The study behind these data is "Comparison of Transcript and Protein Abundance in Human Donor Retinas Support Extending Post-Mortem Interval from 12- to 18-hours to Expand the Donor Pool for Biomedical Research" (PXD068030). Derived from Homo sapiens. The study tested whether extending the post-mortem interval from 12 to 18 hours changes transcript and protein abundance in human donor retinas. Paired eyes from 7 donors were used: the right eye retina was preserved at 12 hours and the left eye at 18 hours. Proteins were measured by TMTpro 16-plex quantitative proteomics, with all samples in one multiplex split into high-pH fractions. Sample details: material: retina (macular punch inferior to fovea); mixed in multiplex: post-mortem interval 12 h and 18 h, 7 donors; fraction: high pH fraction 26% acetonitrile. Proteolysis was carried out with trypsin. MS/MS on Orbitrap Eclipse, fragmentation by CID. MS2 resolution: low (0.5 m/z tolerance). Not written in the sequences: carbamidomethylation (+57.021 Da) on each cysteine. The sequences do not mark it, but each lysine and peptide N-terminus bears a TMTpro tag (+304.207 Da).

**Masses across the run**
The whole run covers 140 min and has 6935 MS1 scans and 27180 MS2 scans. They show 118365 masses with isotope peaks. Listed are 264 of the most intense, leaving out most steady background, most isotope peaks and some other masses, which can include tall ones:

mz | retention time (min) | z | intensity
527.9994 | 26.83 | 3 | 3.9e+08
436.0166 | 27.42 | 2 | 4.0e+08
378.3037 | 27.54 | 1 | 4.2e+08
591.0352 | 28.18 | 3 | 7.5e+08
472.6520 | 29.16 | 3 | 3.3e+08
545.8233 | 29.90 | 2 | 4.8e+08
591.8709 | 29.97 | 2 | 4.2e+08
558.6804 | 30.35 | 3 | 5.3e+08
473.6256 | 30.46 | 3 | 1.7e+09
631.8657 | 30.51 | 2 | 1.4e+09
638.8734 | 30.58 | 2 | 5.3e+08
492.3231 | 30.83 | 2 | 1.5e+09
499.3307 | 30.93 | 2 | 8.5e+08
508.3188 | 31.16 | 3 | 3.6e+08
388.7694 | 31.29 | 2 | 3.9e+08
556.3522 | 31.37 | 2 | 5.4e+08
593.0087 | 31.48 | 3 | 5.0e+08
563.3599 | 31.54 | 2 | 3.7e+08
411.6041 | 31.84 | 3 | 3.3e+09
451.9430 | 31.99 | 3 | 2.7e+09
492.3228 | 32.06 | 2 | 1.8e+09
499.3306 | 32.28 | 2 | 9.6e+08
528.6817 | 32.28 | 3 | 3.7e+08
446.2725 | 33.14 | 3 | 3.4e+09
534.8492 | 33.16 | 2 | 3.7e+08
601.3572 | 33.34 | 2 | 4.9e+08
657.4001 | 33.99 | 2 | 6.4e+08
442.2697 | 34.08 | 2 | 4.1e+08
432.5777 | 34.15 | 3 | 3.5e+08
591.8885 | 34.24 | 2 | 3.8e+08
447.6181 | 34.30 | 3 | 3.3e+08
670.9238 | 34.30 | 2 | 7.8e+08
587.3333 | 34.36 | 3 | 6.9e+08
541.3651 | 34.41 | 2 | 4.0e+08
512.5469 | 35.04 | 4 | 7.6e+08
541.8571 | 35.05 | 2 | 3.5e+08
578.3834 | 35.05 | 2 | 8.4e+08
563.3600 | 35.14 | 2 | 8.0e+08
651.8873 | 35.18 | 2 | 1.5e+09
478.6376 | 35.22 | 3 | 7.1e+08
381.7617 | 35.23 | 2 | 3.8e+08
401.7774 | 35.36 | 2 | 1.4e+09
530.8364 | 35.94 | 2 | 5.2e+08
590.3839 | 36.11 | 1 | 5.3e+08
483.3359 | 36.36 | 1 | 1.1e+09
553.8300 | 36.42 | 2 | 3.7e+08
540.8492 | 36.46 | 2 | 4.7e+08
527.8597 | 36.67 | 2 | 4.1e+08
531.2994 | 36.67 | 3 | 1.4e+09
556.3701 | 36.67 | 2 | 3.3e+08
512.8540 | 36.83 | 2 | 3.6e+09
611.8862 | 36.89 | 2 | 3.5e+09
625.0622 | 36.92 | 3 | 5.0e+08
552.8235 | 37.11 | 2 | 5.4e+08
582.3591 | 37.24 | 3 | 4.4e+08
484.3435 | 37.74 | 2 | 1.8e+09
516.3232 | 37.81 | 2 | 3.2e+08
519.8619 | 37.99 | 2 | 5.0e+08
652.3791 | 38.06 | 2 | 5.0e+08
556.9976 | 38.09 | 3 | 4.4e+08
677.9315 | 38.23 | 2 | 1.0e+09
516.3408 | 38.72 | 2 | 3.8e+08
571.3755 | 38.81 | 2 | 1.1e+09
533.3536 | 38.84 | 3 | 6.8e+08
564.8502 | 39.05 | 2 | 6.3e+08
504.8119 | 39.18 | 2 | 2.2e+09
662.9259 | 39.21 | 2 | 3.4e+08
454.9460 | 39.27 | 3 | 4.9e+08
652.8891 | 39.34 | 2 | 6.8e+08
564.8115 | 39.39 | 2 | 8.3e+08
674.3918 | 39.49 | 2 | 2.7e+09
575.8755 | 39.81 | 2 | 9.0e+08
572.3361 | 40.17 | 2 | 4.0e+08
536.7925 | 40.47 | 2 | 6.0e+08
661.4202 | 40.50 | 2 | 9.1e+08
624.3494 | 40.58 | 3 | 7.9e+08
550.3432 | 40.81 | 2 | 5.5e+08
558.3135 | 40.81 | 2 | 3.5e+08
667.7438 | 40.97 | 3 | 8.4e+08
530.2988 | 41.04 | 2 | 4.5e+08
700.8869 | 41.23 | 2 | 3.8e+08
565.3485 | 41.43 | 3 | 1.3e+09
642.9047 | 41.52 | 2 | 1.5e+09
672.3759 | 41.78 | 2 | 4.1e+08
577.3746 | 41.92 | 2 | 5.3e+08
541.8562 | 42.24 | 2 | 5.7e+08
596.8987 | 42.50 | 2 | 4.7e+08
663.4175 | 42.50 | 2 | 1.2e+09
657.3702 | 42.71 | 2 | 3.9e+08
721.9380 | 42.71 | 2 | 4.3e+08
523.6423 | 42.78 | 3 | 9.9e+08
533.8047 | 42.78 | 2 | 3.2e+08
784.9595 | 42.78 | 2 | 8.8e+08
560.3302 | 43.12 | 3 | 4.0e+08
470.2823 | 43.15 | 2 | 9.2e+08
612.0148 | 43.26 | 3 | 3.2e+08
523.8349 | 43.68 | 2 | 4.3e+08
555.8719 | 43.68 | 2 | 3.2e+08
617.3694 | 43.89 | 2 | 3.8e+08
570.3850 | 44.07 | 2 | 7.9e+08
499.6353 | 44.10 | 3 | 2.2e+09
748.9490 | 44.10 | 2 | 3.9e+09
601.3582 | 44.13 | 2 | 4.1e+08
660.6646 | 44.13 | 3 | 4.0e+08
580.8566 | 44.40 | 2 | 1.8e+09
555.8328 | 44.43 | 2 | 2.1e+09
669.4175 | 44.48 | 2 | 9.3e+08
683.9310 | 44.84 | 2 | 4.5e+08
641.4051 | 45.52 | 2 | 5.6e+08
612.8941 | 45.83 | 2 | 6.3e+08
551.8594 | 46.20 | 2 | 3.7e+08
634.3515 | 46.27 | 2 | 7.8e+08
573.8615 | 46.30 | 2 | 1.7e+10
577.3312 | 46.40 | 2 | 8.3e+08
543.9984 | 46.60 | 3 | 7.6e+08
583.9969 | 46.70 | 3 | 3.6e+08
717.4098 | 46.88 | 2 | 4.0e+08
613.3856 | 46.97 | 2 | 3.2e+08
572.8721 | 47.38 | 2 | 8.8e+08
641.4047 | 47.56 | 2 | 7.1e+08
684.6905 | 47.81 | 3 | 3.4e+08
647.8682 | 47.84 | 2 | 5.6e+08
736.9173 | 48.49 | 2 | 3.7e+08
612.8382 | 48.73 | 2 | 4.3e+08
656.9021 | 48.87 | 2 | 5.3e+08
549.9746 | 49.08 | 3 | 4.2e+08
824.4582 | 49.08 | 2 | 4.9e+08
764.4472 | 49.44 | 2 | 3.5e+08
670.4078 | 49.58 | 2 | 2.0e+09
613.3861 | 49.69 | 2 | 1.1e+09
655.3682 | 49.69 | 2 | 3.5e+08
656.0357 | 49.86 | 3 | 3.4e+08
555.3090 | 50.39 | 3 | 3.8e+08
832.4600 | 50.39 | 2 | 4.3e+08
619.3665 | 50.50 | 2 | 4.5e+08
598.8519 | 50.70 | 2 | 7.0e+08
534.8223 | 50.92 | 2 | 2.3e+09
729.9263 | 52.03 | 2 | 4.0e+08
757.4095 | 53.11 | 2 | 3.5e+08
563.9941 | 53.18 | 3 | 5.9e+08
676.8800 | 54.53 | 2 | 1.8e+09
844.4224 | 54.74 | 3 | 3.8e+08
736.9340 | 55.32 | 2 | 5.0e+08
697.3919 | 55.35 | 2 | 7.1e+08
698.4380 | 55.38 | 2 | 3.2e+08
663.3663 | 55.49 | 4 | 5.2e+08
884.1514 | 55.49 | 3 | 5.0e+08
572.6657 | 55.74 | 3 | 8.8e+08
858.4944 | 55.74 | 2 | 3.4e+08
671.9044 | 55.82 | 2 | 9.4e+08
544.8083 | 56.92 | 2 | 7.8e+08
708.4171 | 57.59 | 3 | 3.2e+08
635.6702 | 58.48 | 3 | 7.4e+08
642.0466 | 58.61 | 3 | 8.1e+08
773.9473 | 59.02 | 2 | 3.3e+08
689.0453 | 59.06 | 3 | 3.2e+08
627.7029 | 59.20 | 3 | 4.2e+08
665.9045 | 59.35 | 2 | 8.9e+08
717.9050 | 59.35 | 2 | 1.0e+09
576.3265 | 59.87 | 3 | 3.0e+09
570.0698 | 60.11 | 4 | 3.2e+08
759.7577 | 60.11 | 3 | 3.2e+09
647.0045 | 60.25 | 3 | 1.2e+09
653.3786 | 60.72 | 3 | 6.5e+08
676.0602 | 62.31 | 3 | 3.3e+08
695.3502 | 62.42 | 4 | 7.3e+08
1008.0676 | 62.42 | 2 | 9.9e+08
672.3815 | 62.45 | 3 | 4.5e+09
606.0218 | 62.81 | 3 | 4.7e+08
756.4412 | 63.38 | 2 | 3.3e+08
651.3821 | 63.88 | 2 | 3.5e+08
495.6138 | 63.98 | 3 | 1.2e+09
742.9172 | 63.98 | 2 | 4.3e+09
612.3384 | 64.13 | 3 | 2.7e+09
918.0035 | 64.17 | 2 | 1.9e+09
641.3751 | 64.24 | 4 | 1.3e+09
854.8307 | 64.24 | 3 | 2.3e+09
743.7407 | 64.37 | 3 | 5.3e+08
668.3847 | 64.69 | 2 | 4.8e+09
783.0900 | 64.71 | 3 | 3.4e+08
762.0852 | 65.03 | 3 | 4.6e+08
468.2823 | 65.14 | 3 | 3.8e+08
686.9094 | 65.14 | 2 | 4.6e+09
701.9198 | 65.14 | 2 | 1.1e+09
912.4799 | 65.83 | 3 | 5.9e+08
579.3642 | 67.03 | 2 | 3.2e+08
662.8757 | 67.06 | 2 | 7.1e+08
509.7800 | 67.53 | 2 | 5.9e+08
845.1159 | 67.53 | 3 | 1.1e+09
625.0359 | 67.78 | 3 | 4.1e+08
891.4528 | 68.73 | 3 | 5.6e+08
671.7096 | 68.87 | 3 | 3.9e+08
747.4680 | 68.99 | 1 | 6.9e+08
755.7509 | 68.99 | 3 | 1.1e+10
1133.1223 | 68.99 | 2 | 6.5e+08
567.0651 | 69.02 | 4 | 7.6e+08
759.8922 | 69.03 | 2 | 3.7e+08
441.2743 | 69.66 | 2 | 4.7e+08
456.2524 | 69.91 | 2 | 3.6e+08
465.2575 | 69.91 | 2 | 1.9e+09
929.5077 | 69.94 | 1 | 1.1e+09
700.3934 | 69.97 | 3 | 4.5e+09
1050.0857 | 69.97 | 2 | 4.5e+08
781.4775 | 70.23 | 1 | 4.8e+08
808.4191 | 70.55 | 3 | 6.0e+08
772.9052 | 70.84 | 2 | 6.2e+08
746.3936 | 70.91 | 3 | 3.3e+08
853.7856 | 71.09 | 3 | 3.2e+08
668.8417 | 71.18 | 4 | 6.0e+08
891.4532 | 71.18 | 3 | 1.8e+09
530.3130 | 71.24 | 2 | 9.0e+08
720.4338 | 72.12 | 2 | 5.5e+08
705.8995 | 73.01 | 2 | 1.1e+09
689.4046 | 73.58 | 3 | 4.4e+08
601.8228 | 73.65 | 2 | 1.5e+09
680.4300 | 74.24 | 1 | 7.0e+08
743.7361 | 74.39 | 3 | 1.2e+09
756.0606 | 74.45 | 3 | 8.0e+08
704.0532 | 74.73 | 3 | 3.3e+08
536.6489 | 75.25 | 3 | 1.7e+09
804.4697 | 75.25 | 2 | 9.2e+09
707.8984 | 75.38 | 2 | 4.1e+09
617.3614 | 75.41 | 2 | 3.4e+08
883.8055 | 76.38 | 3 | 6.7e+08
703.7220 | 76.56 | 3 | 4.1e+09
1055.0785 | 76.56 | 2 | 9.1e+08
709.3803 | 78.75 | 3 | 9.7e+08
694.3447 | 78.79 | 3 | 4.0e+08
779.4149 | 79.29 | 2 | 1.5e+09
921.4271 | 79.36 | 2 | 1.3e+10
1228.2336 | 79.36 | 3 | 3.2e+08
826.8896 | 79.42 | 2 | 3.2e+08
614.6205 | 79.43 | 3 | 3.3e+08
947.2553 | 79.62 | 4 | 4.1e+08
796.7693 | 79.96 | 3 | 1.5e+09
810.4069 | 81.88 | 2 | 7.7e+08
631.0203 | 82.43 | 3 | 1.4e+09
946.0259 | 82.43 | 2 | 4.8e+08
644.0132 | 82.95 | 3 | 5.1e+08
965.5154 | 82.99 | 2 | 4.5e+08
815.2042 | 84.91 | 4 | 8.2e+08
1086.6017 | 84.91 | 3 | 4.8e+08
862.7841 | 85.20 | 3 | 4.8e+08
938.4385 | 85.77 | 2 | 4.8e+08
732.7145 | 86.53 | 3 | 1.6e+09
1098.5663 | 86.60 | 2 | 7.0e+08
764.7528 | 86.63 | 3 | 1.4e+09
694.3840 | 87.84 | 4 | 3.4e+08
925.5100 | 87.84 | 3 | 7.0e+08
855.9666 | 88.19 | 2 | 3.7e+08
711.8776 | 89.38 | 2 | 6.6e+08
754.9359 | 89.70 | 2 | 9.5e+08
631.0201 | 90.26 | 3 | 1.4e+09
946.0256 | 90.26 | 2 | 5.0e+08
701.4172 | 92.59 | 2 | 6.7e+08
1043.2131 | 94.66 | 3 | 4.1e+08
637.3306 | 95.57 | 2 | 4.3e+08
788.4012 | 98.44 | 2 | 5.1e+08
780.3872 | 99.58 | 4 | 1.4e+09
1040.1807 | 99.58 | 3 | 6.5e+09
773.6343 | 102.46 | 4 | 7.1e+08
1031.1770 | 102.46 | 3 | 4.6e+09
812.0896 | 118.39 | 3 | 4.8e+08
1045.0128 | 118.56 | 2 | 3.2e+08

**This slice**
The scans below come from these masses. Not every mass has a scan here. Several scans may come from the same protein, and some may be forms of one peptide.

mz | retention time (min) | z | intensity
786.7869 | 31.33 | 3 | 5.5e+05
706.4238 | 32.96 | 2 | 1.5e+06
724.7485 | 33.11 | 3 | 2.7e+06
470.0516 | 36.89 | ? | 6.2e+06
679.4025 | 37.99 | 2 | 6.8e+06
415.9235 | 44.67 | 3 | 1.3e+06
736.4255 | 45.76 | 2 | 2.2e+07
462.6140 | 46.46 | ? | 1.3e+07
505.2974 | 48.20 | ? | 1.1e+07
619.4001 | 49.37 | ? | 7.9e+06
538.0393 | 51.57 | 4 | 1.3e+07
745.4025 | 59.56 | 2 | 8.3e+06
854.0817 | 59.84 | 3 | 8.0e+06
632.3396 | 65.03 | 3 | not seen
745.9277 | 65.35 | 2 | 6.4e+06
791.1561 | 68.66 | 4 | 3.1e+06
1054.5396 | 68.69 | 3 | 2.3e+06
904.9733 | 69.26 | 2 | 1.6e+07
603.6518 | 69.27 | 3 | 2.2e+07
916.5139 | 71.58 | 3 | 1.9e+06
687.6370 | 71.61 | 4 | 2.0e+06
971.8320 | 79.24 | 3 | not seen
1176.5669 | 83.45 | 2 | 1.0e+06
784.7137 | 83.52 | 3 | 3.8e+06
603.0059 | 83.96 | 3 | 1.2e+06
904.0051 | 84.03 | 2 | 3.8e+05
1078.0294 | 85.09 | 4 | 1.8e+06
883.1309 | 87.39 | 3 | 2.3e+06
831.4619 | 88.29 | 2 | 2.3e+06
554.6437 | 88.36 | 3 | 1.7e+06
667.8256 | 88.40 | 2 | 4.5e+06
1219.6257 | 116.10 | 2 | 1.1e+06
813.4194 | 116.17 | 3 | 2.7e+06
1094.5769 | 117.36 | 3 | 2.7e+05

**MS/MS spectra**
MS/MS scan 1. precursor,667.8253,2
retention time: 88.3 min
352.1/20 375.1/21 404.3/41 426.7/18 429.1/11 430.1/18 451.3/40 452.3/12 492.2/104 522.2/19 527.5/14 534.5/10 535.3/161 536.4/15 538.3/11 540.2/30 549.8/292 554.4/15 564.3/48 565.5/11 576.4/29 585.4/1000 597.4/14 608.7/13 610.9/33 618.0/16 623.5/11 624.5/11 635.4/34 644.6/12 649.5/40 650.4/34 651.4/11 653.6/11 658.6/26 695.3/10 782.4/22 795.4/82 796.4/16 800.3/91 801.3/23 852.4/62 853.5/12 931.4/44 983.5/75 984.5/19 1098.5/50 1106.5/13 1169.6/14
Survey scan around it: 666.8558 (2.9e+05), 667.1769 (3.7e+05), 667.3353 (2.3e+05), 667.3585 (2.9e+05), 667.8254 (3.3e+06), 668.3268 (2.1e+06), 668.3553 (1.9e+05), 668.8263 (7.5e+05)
Proposed peptide: VMPYGMDAF
Assignment confidence: 99%
Assigned peaks: 352.1 -> y3, 540.2 -> y5, 800.3 -> y7, 931.4 -> y8, 404.3 -> b1, 535.3 -> b2, 795.4 -> b4, 852.4 -> b5, 983.5 -> b6, 1098.5 -> b7, 782.4 -> y7-H2O, 536.4 -> b2 isotope, 796.4 -> b4 isotope, 801.3 -> y7 isotope, 853.5 -> b5 isotope, 984.5 -> b6 isotope

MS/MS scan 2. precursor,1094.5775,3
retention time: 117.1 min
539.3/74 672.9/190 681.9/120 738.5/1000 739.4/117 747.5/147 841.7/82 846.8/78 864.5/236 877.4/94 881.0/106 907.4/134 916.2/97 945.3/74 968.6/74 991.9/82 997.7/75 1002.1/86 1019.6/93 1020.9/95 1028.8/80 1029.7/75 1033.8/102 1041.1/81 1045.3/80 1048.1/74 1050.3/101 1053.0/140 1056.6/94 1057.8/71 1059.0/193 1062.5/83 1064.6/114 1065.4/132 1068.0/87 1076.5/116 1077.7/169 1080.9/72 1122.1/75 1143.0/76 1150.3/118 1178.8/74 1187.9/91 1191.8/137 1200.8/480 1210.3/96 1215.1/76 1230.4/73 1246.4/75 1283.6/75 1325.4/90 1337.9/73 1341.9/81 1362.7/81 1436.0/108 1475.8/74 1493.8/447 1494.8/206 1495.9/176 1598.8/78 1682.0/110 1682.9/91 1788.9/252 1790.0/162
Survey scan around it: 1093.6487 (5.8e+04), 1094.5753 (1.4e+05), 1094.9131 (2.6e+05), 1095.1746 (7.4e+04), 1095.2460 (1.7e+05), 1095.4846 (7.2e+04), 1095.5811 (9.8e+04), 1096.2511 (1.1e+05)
Proposed peptide: VLTDSGSLDSTIPGIENTITVTTEQLTTA
Assignment confidence: 60%
Assigned peaks: 864.5 -> y8, 1064.6 -> y10, 1788.9 -> y17, 877.4 -> b6, 1077.7 -> b8, 539.3 -> b8++, 1493.8 -> b12, 747.5 -> b12++, 881.0 -> b15++, 1053.0 -> b18++, 1362.7 -> b11-H2O, 1475.8 -> b12-H2O, 738.5 -> b12-H2O++, 1200.8 -> b21-H2O++, 1494.8 -> b12 isotope, 1790.0 -> y17 isotope

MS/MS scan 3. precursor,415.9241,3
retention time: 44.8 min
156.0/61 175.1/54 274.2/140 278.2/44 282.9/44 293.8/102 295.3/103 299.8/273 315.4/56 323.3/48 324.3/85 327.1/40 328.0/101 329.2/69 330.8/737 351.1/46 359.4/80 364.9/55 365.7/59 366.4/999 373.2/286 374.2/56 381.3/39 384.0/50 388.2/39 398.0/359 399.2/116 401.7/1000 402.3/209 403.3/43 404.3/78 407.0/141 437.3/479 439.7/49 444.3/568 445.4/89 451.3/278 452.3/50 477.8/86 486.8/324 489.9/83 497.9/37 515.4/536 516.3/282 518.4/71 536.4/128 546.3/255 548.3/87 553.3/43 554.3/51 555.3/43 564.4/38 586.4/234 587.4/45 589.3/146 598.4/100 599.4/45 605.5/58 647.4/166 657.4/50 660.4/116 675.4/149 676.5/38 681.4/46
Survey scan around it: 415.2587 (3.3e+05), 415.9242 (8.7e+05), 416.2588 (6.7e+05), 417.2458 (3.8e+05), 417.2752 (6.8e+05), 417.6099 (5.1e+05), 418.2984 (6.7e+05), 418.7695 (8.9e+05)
Proposed peptide: AAAAAAAAVVR
Assignment confidence: 99%
Assigned peaks: 175.1 -> y1, 274.2 -> y2, 373.2 -> y3, 444.3 -> y4, 515.4 -> y5, 586.4 -> y6, 293.8 -> y6++, 657.4 -> y7, 518.4 -> b3, 589.3 -> b4, 660.4 -> b5, 330.8 -> b5++, 366.4 -> b6++, 401.7 -> b7++, 437.3 -> b8++, 486.8 -> b9++, 536.4 -> b10++, 477.8 -> b9-H2O++, 374.2 -> y3 isotope, 445.4 -> y4 isotope, 587.4 -> y6 isotope

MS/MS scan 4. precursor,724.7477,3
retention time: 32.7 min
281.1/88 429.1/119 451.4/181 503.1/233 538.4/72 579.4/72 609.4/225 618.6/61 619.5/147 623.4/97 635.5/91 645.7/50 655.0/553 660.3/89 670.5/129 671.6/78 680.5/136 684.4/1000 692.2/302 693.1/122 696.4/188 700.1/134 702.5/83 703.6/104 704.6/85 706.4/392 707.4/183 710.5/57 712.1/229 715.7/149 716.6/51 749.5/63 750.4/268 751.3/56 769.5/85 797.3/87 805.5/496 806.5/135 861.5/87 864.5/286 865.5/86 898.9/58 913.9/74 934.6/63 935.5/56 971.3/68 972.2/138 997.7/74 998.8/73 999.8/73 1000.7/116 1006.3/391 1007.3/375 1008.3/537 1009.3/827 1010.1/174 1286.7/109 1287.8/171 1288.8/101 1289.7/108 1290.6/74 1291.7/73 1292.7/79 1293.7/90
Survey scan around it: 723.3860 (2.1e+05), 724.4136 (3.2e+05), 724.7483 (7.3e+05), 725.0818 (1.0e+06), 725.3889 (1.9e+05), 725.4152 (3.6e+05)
Proposed peptide: AMQN[+0.9840]NAKPEQK
Assignment confidence: 70%
Not ruled out: AMQNN[+0.9840]AKPEQK (25%)
Assigned peaks, taking the likeliest candidate: 451.4 -> y1, 579.4 -> y2, 805.5 -> y4, 619.5 -> y5++, 655.0 -> y6++, 712.1 -> y7++, 769.5 -> y8++, 898.9 -> y10++, 635.5 -> b3, 750.4 -> b4, 864.5 -> b5, 684.4 -> b7++, 797.3 -> b9++, 861.5 -> b10++, 751.3 -> b4 isotope, 806.5 -> y4 isotope, 865.5 -> b5 isotope

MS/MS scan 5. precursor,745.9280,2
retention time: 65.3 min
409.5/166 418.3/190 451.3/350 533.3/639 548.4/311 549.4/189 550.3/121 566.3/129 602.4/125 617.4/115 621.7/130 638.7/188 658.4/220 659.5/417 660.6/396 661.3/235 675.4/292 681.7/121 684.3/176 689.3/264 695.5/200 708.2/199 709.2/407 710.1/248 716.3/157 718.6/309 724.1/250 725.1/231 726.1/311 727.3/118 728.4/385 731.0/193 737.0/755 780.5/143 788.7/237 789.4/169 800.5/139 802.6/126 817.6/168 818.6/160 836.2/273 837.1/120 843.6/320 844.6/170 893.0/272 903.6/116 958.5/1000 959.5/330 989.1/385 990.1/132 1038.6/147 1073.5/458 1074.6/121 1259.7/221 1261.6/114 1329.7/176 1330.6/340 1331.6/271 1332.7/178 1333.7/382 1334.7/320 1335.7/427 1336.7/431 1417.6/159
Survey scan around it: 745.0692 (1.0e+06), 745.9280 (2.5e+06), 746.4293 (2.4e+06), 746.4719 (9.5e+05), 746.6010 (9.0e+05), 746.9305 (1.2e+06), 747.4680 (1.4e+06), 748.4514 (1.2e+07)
Proposed peptide: LN[+0.9840]GVTLNLEGR
Assignment confidence: 99%
Assigned peaks: 802.6 -> y7, 451.3 -> y8++, 958.5 -> y9, 1073.5 -> y10, 418.3 -> b1, 533.3 -> b2, 689.3 -> b4, 903.6 -> b6, 1259.7 -> b9, 684.3 -> y6-NH3, 737.0 -> precursor-H2O++, 959.5 -> y9 isotope, 1074.6 -> y10 isotope

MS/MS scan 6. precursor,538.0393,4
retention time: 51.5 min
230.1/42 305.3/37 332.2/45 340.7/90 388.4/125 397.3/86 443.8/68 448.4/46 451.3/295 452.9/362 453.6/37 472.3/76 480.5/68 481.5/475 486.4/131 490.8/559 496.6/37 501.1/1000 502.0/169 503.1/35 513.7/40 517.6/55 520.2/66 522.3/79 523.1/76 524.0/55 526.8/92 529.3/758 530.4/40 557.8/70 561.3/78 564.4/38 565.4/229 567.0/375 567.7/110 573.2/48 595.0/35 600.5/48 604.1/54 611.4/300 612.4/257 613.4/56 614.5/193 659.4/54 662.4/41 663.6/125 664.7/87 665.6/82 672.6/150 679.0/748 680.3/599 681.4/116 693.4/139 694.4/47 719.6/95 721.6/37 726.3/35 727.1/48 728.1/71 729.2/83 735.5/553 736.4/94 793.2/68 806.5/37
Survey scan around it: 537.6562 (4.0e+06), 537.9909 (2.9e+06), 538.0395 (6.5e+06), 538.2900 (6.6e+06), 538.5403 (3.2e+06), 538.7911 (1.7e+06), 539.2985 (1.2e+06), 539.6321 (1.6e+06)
Proposed peptide: VCEIHFHEIN[+0.9840]NK
Assignment confidence: 95%
Assigned peaks: 451.3 -> y1, 565.4 -> y2, 680.3 -> y3, 340.7 -> y3++, 604.1 -> y7++, 672.6 -> y8++, 729.2 -> y9++, 486.4 -> y9+++, 564.4 -> b2, 693.4 -> b3, 806.5 -> b4, 614.5 -> b7++, 679.0 -> b8++, 452.9 -> b8+++, 735.5 -> b9++, 490.8 -> b9+++, 567.0 -> b11+++, 662.4 -> y3-H2O, 529.3 -> b10+++ or y10+++, 681.4 -> y3 isotope, 694.4 -> b3 isotope

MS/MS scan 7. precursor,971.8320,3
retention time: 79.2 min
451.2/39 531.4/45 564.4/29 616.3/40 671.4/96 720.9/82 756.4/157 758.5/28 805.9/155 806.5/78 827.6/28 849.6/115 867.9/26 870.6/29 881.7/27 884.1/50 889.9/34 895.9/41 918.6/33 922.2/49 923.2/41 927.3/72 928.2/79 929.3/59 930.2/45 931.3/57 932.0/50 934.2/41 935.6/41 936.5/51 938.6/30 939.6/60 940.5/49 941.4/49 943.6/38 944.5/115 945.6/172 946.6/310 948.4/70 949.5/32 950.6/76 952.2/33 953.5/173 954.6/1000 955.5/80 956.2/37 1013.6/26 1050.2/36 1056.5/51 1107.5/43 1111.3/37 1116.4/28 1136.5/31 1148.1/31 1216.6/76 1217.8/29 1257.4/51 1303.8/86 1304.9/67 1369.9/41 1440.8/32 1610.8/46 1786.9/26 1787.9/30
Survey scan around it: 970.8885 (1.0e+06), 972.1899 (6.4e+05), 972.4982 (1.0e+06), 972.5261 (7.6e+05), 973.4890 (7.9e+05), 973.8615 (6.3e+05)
Proposed peptide: GMYLTQEDVVAVSCSPNAANTILR
Assignment confidence: 90%
Assigned peaks: 616.3 -> y5, 758.5 -> y7, 1056.5 -> y10, 1216.6 -> y11, 1303.8 -> y12, 1786.9 -> y17, 870.6 -> b5, 671.4 -> b9++, 1440.8 -> b10, 720.9 -> b10++, 756.4 -> b11++, 1610.8 -> b12, 805.9 -> b12++, 849.6 -> b13++, 1217.8 -> y11 isotope, 1304.9 -> y12 isotope, 1787.9 -> y17 isotope

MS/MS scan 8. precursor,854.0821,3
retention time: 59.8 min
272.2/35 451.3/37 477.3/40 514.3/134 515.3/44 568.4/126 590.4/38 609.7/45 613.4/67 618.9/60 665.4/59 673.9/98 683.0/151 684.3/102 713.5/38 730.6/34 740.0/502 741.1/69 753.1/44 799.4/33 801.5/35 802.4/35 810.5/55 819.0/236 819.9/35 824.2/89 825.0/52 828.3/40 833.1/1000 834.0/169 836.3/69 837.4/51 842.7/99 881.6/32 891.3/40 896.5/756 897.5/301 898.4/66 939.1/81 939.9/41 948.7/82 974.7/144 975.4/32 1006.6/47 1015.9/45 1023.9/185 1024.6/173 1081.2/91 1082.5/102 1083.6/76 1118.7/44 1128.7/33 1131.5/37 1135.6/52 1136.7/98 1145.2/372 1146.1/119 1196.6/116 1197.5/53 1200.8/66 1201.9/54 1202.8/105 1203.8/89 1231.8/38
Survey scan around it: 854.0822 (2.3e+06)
Proposed peptide: HSGFCLETQNWPDAVNQPR
Assignment confidence: 99%
Assigned peaks: 272.2 -> y2, 514.3 -> y4, 613.4 -> y5, 799.4 -> y7, 896.5 -> y8, 1082.5 -> y9, 1196.6 -> y10, 713.5 -> y12++, 1006.6 -> b6, 1135.6 -> b7, 618.9 -> b8++, 683.0 -> b9++, 740.0 -> b10++, 833.1 -> b11++, 881.6 -> b12++, 939.1 -> b13++, 974.7 -> b14++, 1023.9 -> b15++, 1081.2 -> b16++, 1145.2 -> b17++, 673.9 -> b9-H2O++, 824.2 -> b11-H2O++, 568.4 -> b7++ or b3-H2O, 515.3 -> y4 isotope, 897.5 -> y8 isotope, 1083.6 -> y9 isotope, 1197.5 -> y10 isotope

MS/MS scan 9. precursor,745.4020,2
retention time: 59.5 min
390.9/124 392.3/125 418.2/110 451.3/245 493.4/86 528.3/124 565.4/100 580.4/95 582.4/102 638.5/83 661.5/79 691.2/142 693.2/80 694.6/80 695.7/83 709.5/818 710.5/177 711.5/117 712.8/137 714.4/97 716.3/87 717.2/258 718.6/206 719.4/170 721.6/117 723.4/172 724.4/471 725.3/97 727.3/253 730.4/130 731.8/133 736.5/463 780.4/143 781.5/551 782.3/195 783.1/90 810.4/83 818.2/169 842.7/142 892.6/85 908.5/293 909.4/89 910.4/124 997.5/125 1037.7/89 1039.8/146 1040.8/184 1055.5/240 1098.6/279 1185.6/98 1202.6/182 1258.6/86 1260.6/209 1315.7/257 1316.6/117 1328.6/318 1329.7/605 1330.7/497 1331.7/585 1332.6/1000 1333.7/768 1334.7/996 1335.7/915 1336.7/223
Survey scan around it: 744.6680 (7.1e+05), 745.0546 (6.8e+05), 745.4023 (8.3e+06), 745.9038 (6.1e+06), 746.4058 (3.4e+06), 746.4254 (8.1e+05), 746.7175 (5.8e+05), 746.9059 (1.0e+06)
Proposed peptide: STSEAQFFLR
Assignment confidence: 99%
Assigned peaks: 582.4 -> y4, 781.5 -> y6, 910.4 -> y7, 997.5 -> y8, 1098.6 -> y9, 392.3 -> b1, 493.4 -> b2, 580.4 -> b3, 709.5 -> b4, 780.4 -> b5, 908.5 -> b6, 1055.5 -> b7, 1202.6 -> b8, 1315.7 -> b9, 418.2 -> y3-NH3, 693.2 -> y5-NH3, 1185.6 -> b8-NH3, 736.5 -> precursor-H2O++, 782.3 -> y6 isotope, 909.4 -> b6 isotope, 1316.6 -> b9 isotope

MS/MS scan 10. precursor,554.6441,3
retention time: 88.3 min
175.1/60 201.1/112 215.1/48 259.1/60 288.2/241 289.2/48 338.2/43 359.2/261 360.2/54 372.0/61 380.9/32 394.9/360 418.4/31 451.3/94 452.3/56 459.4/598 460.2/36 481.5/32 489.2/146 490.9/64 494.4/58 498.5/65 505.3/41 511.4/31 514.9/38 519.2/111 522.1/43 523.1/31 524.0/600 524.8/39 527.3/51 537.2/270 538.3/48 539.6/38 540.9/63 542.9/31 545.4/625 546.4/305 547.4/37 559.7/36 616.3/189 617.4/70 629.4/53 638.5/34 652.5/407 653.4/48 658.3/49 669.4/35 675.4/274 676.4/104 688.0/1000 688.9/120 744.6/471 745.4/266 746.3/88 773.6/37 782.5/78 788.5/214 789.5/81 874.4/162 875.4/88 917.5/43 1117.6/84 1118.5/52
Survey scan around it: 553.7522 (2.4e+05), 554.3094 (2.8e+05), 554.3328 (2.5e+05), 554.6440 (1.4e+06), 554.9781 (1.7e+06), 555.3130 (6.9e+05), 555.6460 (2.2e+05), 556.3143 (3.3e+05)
Proposed peptide: LQELEEAWALR
Assignment confidence: 99%
Assigned peaks: 175.1 -> y1, 288.2 -> y2, 359.2 -> y3, 545.4 -> y4, 616.3 -> y5, 874.4 -> y7, 494.4 -> y8++, 418.4 -> b1, 675.4 -> b3, 788.5 -> b4, 394.9 -> b4++, 917.5 -> b5, 459.4 -> b5++, 524.0 -> b6++, 1117.6 -> b7, 652.5 -> b8++, 688.0 -> b9++, 744.6 -> b10++, 527.3 -> y4-H2O, 658.3 -> b3-NH3, 514.9 -> b6-H2O++, 360.2 -> y3 isotope, 617.4 -> y5 isotope, 676.4 -> b3 isotope, 789.5 -> b4 isotope, 875.4 -> y7 isotope, 1118.5 -> b7 isotope

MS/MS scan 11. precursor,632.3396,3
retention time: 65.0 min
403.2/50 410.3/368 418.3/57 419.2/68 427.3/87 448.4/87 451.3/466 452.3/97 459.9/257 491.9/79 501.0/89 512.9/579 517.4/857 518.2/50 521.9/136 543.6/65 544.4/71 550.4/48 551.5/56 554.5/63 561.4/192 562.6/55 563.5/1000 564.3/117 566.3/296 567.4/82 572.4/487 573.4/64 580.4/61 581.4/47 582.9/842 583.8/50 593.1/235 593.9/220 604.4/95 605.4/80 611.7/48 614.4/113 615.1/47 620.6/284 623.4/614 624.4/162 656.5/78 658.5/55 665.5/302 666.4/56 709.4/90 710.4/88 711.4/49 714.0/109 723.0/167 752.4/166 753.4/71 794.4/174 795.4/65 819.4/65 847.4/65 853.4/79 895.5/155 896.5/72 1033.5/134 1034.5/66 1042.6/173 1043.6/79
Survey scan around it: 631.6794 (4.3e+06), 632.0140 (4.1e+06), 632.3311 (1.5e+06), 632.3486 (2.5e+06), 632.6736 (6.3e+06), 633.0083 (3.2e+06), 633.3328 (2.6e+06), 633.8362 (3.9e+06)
Proposed peptide: AVDGFTFTEGDK
Assignment confidence: 99%
Assigned peaks: 451.3 -> y1, 566.3 -> y2, 623.4 -> y3, 752.4 -> y4, 853.4 -> y5, 427.3 -> y5++, 501.0 -> y6++, 551.5 -> y7++, 794.4 -> b5, 895.5 -> b6, 448.4 -> b6++, 1042.6 -> b7, 521.9 -> b7++, 572.4 -> b8++, 665.5 -> b10++, 723.0 -> b11++, 512.9 -> b7-H2O++, 563.5 -> b8-H2O++, 714.0 -> b11-H2O++, 452.3 -> y1 isotope, 567.4 -> y2 isotope, 624.4 -> y3 isotope, 753.4 -> y4 isotope, 795.4 -> b5 isotope, 896.5 -> b6 isotope, 1043.6 -> b7 isotope

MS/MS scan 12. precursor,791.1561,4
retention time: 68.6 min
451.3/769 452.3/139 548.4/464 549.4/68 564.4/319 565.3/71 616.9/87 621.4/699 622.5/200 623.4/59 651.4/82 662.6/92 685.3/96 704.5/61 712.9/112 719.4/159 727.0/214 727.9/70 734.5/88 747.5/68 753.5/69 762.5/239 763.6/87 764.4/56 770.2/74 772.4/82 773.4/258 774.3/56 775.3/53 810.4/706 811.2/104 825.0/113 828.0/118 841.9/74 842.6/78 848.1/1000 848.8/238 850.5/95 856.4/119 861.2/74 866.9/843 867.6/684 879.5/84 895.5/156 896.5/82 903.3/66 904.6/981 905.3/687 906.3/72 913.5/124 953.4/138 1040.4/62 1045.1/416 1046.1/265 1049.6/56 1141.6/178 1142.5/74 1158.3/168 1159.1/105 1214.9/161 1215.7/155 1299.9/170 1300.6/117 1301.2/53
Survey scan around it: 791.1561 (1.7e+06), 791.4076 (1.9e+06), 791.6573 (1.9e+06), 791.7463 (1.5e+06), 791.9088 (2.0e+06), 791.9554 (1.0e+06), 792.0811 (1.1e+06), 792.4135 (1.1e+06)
Proposed peptide: ACCSLGGEQGQPVHMGDPELLGIK
Assignment confidence: 90%
Assigned peaks: 451.3 -> y1, 564.4 -> y2, 621.4 -> y3, 734.5 -> y4, 953.4 -> b6, 825.0 -> b13++, 1045.1 -> b17++, 1158.3 -> b19++, 1214.9 -> b20++, 1299.9 -> b22++, 452.3 -> y1 isotope, 565.3 -> y2 isotope, 622.5 -> y3 isotope

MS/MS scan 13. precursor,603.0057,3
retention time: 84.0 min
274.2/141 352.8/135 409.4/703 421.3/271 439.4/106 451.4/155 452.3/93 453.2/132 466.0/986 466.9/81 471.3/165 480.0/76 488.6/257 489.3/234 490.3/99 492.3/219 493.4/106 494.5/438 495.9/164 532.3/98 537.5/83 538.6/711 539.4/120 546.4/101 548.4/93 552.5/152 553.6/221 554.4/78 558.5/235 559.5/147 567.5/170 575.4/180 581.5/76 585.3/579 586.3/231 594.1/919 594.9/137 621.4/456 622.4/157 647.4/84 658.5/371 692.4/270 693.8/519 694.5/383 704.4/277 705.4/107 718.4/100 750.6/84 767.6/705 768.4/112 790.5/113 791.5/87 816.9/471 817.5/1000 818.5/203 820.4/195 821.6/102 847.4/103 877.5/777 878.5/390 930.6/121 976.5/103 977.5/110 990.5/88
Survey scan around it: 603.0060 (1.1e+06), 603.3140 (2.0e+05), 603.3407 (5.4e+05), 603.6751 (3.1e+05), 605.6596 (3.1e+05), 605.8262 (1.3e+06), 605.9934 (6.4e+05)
Proposed peptide: QAEALLGQAQ[+0.9840]AFVR
Assignment confidence: 98%
Assigned peaks: 274.2 -> y2, 421.3 -> y3, 492.3 -> y4, 621.4 -> y5, 692.4 -> y6, 820.4 -> y7, 877.5 -> y8, 439.4 -> y8++, 990.5 -> y9, 495.9 -> y9++, 552.5 -> y10++, 704.4 -> b4, 817.5 -> b5, 930.6 -> b6, 494.5 -> b7++, 558.5 -> b8++, 594.1 -> b9++, 658.5 -> b10++, 693.8 -> b11++, 767.6 -> b12++, 816.9 -> b13++, 622.4 -> y5 isotope, 705.4 -> b4 isotope, 818.5 -> b5 isotope, 821.6 -> y7 isotope, 878.5 -> y8 isotope

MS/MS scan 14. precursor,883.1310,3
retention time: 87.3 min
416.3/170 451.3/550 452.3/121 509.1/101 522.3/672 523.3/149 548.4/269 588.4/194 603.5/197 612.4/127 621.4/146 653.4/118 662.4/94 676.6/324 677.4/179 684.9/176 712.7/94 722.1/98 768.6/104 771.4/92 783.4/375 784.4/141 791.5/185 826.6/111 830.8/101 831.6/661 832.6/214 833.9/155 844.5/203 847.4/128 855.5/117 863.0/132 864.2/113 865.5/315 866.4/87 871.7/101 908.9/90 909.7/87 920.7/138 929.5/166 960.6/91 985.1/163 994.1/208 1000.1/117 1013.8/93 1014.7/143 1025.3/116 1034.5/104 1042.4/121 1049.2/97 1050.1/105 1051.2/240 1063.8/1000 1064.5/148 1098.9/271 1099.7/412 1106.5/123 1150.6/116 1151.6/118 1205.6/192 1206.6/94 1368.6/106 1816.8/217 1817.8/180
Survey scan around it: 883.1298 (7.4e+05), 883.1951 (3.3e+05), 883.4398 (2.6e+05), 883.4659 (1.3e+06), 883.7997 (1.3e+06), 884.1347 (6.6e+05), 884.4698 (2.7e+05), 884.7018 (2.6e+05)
Proposed peptide: FSDEPPEVYGDFEPLVAK
Assignment confidence: 99%
Assigned peaks: 451.3 -> y1, 522.3 -> y2, 621.4 -> y3, 831.6 -> y5, 416.3 -> y5++, 960.6 -> y6, 722.1 -> y10++, 783.4 -> b4, 1106.5 -> b7, 1205.6 -> b8, 1368.6 -> b9, 684.9 -> b9++, 844.5 -> b12++, 1816.8 -> b13, 908.9 -> b13++, 1063.8 -> b16++, 603.5 -> y3-H2O or b8++, 771.4 -> y11++ or b11++, 1098.9 -> b17++ or y17++, 523.3 -> y2 isotope, 784.4 -> b4 isotope, 832.6 -> y5 isotope, 1206.6 -> b8 isotope, 1817.8 -> b13 isotope

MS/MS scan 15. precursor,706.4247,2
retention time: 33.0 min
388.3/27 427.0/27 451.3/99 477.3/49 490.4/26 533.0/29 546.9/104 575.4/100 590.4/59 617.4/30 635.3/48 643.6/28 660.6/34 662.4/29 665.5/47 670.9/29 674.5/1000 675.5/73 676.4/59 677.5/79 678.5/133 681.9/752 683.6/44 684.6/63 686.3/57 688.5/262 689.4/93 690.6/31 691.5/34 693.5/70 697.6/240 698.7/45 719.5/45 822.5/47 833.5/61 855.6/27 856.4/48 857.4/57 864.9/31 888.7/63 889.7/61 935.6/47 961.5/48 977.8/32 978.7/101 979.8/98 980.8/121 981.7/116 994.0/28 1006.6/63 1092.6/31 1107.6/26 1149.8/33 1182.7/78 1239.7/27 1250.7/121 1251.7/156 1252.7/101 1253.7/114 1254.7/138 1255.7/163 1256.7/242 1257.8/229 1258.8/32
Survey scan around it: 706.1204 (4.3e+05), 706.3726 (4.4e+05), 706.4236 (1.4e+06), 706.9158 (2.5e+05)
Proposed peptide: TALENQK
Assignment confidence: 90%
Assigned peaks: 451.3 -> y1, 693.5 -> y3, 822.5 -> y4, 935.6 -> y5, 1006.6 -> y6, 477.3 -> b2, 590.4 -> b3, 719.5 -> b4, 833.5 -> b5, 961.5 -> b6, 697.6 -> precursor-H2O++

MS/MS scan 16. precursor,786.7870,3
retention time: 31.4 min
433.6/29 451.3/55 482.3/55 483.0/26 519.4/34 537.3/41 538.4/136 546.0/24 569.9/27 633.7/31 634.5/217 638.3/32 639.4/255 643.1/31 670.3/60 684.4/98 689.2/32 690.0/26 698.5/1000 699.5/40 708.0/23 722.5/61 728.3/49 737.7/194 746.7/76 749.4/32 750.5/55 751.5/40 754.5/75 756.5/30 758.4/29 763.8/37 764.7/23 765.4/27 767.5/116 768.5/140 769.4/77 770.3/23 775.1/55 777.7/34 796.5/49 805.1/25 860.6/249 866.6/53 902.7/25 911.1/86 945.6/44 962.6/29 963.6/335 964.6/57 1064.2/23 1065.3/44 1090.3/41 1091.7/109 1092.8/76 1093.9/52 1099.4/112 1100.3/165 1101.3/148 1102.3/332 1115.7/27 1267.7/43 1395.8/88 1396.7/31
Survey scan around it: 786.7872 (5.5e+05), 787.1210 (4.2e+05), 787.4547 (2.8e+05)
Proposed peptide: KEGNTEQPVQTSK
Assignment confidence: 99%
Assigned peaks: 451.3 -> y1, 538.4 -> y2, 639.4 -> y3, 767.5 -> y4, 963.6 -> y6, 482.3 -> y6++, 1091.7 -> y7, 569.9 -> b5++, 1267.7 -> b6, 634.5 -> b6++, 1395.8 -> b7, 698.5 -> b7++, 796.5 -> b9++, 860.6 -> b10++, 911.1 -> b11++, 750.5 -> y4-NH3, 964.6 -> y6 isotope, 1092.8 -> y7 isotope, 1396.7 -> b7 isotope

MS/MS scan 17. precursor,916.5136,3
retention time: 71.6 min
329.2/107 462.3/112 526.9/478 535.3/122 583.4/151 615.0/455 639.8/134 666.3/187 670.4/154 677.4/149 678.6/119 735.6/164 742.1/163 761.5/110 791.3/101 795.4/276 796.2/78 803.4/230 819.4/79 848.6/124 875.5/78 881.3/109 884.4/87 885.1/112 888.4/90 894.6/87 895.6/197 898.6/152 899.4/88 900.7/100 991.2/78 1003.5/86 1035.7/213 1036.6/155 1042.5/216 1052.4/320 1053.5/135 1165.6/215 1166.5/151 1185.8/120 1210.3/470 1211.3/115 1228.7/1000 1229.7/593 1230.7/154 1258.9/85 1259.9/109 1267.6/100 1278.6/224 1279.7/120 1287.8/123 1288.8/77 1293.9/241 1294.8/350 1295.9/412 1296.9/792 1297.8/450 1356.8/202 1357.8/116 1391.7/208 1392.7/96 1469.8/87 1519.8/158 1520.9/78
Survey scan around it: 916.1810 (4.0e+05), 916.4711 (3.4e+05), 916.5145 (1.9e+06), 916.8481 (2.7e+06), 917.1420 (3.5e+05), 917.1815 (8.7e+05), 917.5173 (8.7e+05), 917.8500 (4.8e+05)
Proposed peptide: TEMEQELLLQPQELKPGR
Assignment confidence: 99%
Assigned peaks: 329.2 -> y3, 761.5 -> y4, 1003.5 -> y6, 1228.7 -> y8, 615.0 -> y8++, 1356.8 -> y9, 1469.8 -> y10, 735.6 -> y10++, 848.6 -> y12++, 535.3 -> b2, 666.3 -> b3, 795.4 -> b4, 1052.4 -> b6, 526.9 -> b6++, 1165.6 -> b7, 583.4 -> b7++, 1278.6 -> b8, 1391.7 -> b9, 1519.8 -> b10, 1210.3 -> b15++, 1258.9 -> b16++, 1053.5 -> b6 isotope, 1166.5 -> b7 isotope, 1229.7 -> y8 isotope, 1279.7 -> b8 isotope, 1357.8 -> y9 isotope, 1392.7 -> b9 isotope, 1520.9 -> b10 isotope

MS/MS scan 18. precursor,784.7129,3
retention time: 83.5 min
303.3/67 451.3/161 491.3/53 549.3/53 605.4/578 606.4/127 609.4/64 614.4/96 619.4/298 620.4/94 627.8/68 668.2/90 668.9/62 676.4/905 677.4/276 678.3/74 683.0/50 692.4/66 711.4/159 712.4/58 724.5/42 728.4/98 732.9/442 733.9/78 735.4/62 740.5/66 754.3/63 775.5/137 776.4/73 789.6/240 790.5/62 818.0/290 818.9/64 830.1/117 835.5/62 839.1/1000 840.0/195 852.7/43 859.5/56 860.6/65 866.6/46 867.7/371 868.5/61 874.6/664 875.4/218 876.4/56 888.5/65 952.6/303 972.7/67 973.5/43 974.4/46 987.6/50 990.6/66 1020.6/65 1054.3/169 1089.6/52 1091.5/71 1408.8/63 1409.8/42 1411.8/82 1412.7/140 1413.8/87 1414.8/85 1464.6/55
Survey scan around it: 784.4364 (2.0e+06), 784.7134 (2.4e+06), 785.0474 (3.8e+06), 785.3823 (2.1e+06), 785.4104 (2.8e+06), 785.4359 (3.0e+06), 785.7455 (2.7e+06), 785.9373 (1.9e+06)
Proposed peptide: WGYYGCDEELVGPLYAR
Assignment confidence: 99%
Assigned peaks: 619.4 -> y5, 676.4 -> y6, 775.5 -> y7, 888.5 -> y8, 491.3 -> b1, 874.6 -> b4, 1091.5 -> b6, 668.2 -> b8++, 1464.6 -> b9, 732.9 -> b9++, 789.6 -> b10++, 839.1 -> b11++, 867.7 -> b12++, 972.7 -> b14++, 1054.3 -> b15++, 1089.6 -> b16++, 830.1 -> b11-H2O++, 711.4 -> b3 or y12++, 620.4 -> y5 isotope, 677.4 -> y6 isotope, 776.4 -> y7 isotope, 875.4 -> b4 isotope

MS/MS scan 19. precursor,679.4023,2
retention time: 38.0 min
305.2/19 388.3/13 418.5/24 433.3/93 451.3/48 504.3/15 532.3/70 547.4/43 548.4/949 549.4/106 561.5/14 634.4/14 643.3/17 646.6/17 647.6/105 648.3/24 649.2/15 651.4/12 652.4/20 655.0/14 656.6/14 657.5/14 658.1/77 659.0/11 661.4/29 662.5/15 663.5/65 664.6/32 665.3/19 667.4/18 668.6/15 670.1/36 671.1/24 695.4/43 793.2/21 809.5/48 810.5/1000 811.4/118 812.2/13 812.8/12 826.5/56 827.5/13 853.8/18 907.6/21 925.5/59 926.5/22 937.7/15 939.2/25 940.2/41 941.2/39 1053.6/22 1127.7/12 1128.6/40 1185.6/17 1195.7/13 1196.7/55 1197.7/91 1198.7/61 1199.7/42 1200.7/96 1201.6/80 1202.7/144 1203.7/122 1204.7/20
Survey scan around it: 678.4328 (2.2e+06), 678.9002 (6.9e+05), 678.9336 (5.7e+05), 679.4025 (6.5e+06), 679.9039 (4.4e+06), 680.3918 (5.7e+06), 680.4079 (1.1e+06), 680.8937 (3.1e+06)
Proposed peptide: unassigned

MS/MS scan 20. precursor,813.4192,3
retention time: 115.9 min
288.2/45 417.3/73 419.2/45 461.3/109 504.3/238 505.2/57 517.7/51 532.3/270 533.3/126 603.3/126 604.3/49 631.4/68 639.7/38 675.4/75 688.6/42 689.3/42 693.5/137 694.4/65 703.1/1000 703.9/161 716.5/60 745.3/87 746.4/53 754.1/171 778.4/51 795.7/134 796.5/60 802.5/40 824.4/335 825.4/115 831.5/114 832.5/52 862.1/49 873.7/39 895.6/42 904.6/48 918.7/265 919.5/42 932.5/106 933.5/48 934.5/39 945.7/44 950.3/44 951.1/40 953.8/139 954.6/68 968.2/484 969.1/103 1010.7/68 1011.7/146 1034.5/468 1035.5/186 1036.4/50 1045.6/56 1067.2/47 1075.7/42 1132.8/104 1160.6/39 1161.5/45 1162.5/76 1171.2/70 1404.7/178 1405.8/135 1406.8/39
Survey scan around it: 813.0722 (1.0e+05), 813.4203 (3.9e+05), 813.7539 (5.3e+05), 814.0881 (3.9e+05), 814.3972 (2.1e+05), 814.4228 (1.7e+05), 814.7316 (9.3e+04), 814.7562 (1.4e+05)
Proposed peptide: DDASMPLPFDLTDIVSELR
Assignment confidence: 99%
Assigned peaks: 288.2 -> y2, 417.3 -> y3, 504.3 -> y4, 603.3 -> y5, 716.5 -> y6, 831.5 -> y7, 932.5 -> y8, 1045.6 -> y9, 1160.6 -> y10, 1404.7 -> y12, 703.1 -> y12++, 873.7 -> y15++, 824.4 -> b5, 461.3 -> b6++, 1034.5 -> b7, 754.1 -> b11++, 862.1 -> b13++, 918.7 -> b14++, 968.2 -> b15++, 1011.7 -> b16++, 1132.8 -> b18++, 675.4 -> b4-H2O, 795.7 -> b12-H2O++, 1067.2 -> b17-H2O++, 505.2 -> y4 isotope, 604.3 -> y5 isotope, 825.4 -> b5 isotope, 832.5 -> y7 isotope, 933.5 -> y8 isotope, 1035.5 -> b7 isotope, 1405.8 -> y12 isotope

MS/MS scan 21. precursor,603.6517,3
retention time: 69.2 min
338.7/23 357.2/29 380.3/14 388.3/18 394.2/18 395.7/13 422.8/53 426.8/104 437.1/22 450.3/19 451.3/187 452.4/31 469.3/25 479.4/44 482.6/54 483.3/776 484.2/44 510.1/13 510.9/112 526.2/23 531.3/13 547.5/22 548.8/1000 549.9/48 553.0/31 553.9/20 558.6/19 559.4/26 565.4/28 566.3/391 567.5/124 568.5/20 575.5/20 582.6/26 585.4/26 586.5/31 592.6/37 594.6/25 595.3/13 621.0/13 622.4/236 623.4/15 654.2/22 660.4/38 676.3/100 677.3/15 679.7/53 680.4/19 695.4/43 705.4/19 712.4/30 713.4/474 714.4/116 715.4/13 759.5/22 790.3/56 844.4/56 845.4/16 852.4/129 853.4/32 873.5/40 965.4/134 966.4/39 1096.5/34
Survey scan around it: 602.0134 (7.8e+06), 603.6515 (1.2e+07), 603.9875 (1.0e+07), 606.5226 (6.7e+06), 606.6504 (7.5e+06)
Proposed peptide: VDDAM[+15.9949]LMFDK
Assignment confidence: 99%
Assigned peaks: 451.3 -> y1, 566.3 -> y2, 713.4 -> y3, 357.2 -> y3++, 844.4 -> y4, 422.8 -> y4++, 479.4 -> y5++, 553.0 -> y6++, 852.4 -> b5, 426.8 -> b5++, 965.4 -> b6, 483.3 -> b6++, 1096.5 -> b7, 548.8 -> b7++, 622.4 -> b8++, 695.4 -> y3-H2O, 452.4 -> y1 isotope, 567.5 -> y2 isotope, 714.4 -> y3 isotope, 845.4 -> y4 isotope, 853.4 -> b5 isotope, 966.4 -> b6 isotope

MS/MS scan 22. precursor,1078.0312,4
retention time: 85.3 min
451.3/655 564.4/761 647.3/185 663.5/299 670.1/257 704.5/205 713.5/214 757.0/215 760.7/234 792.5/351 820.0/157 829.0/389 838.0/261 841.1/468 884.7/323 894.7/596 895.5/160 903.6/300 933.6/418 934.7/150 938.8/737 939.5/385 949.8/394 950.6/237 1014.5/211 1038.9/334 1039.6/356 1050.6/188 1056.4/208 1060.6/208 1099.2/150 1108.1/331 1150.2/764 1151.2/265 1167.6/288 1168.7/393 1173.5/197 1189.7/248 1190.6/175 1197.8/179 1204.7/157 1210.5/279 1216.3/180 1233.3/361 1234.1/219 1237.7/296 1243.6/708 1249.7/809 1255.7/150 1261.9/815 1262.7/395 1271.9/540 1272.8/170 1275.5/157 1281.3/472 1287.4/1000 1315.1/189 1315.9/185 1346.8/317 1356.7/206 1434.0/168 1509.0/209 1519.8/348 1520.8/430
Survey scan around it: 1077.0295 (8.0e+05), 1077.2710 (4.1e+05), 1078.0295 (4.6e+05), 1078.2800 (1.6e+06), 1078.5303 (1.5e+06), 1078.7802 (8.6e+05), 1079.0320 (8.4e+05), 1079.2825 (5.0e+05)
Proposed peptide: YGSLNSLESTSSSGIGSYSTQMSGTDNPEQFEVLK
Assignment confidence: 99%
Assigned peaks: 451.3 -> y1, 564.4 -> y2, 663.5 -> y3, 792.5 -> y4, 647.3 -> y8++, 704.5 -> y9++, 841.1 -> y12++, 884.7 -> y13++, 1108.1 -> y17++, 1189.7 -> y18++, 1233.3 -> y19++, 1261.9 -> y20++, 1346.8 -> y22++, 1434.0 -> y24++, 1039.6 -> b7, 1168.7 -> b8, 1255.7 -> b9, 1356.7 -> b10, 838.0 -> b14++, 1271.9 -> b22++, 1315.1 -> b23++, 1509.0 -> b27++, 1050.6 -> y6-NH3, 1099.2 -> y17-H2O++, 1237.7 -> b9-H2O

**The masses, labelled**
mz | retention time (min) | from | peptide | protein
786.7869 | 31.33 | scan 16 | KEGNTEQPVQTSK | RCOR3
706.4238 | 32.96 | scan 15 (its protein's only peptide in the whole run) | TALENQK | STX4 (rests on one peptide)
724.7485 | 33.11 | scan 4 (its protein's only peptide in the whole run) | AMQN[+0.9840]NAKPEQK (site uncertain) | ADRM1 (rests on one peptide)
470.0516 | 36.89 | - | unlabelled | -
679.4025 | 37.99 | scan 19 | unlabelled | -
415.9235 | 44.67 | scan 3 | AAAAAAAAVVR | MSI1
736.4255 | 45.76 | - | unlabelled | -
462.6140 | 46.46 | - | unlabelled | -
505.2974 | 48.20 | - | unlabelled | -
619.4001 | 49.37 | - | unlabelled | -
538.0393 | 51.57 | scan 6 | VCEIHFHEIN[+0.9840]NK | MSI1 (or a close relative)
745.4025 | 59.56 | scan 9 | STSEAQFFLR | CNTNAP1
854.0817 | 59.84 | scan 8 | HSGFCLETQNWPDAVNQPR | GALM
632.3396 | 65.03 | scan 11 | AVDGFTFTEGDK | NCAM2
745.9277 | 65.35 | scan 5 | LN[+0.9840]GVTLNLEGR | CNTNAP1
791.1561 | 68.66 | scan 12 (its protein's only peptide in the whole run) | ACCSLGGEQGQPVHMGDPELLGIK | DGLUCY (rests on one peptide)
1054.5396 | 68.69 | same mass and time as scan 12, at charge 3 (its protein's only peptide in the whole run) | ACCSLGGEQGQPVHMGDPELLGIK | DGLUCY (rests on one peptide)
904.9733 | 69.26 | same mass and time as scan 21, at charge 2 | VDDAM[+15.9949]LMFDK | MSI1
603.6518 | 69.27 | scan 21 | VDDAM[+15.9949]LMFDK | MSI1
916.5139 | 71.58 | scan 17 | TEMEQELLLQPQELKPGR | SPTBN5
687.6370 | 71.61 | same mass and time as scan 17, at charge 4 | TEMEQELLLQPQELKPGR | SPTBN5
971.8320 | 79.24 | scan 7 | GMYLTQEDVVAVSCSPNAANTILR | RCOR3
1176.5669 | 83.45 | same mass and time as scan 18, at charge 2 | WGYYGCDEELVGPLYAR | CNTNAP1
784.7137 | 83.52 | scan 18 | WGYYGCDEELVGPLYAR | CNTNAP1
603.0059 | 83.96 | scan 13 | QAEALLGQAQ[+0.9840]AFVR | SPTBN5
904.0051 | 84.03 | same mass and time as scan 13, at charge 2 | QAEALLGQAQ[+0.9840]AFVR | SPTBN5
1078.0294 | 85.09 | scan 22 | YGSLNSLESTSSSGIGSYSTQMSGTDNPEQFEVLK | ARFGEF1
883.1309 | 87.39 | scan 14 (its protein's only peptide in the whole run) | FSDEPPEVYGDFEPLVAK | TOR1AIP1 (rests on one peptide)
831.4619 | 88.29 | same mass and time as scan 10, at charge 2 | LQELEEAWALR | SPTBN5
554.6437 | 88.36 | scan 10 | LQELEEAWALR | SPTBN5
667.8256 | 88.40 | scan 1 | VMPYGMDAF | MSI1
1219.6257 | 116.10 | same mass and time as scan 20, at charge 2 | DDASMPLPFDLTDIVSELR | FTO
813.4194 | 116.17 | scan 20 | DDASMPLPFDLTDIVSELR | FTO
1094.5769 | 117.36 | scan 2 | VLTDSGSLDSTIPGIENTITVTTEQLTTA (uncertain) | MTDH, if the peptide is right

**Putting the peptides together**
- Scans 1, 3, 6 and 21: 4 peptides of RNA-binding protein Musashi homolog 1 (MSI1, O43347). These scans cover residues 135-144, 166-177, 202-210 and 274-284 of its 362 residues. 1 of the peptides could also come from a close relative.
- Scans 5, 9 and 18: 3 peptides of Contactin-associated protein 1 (CNTNAP1, P78357). These scans cover residues 20-36, 765-774 and 936-946 of its 1384 residues.
- Scans 7 and 16: 2 peptides of REST corepressor 3 (RCOR3, Q9P2K3). These scans cover residues 181-193 and 220-243 of its 495 residues.
- Scans 10, 13 and 17: 3 peptides of Spectrin beta chain, non-erythrocytic 5 (SPTBN5, Q9NRC6). These scans cover residues 2842-2855, 3402-3412 and 3482-3499 of its 3674 residues.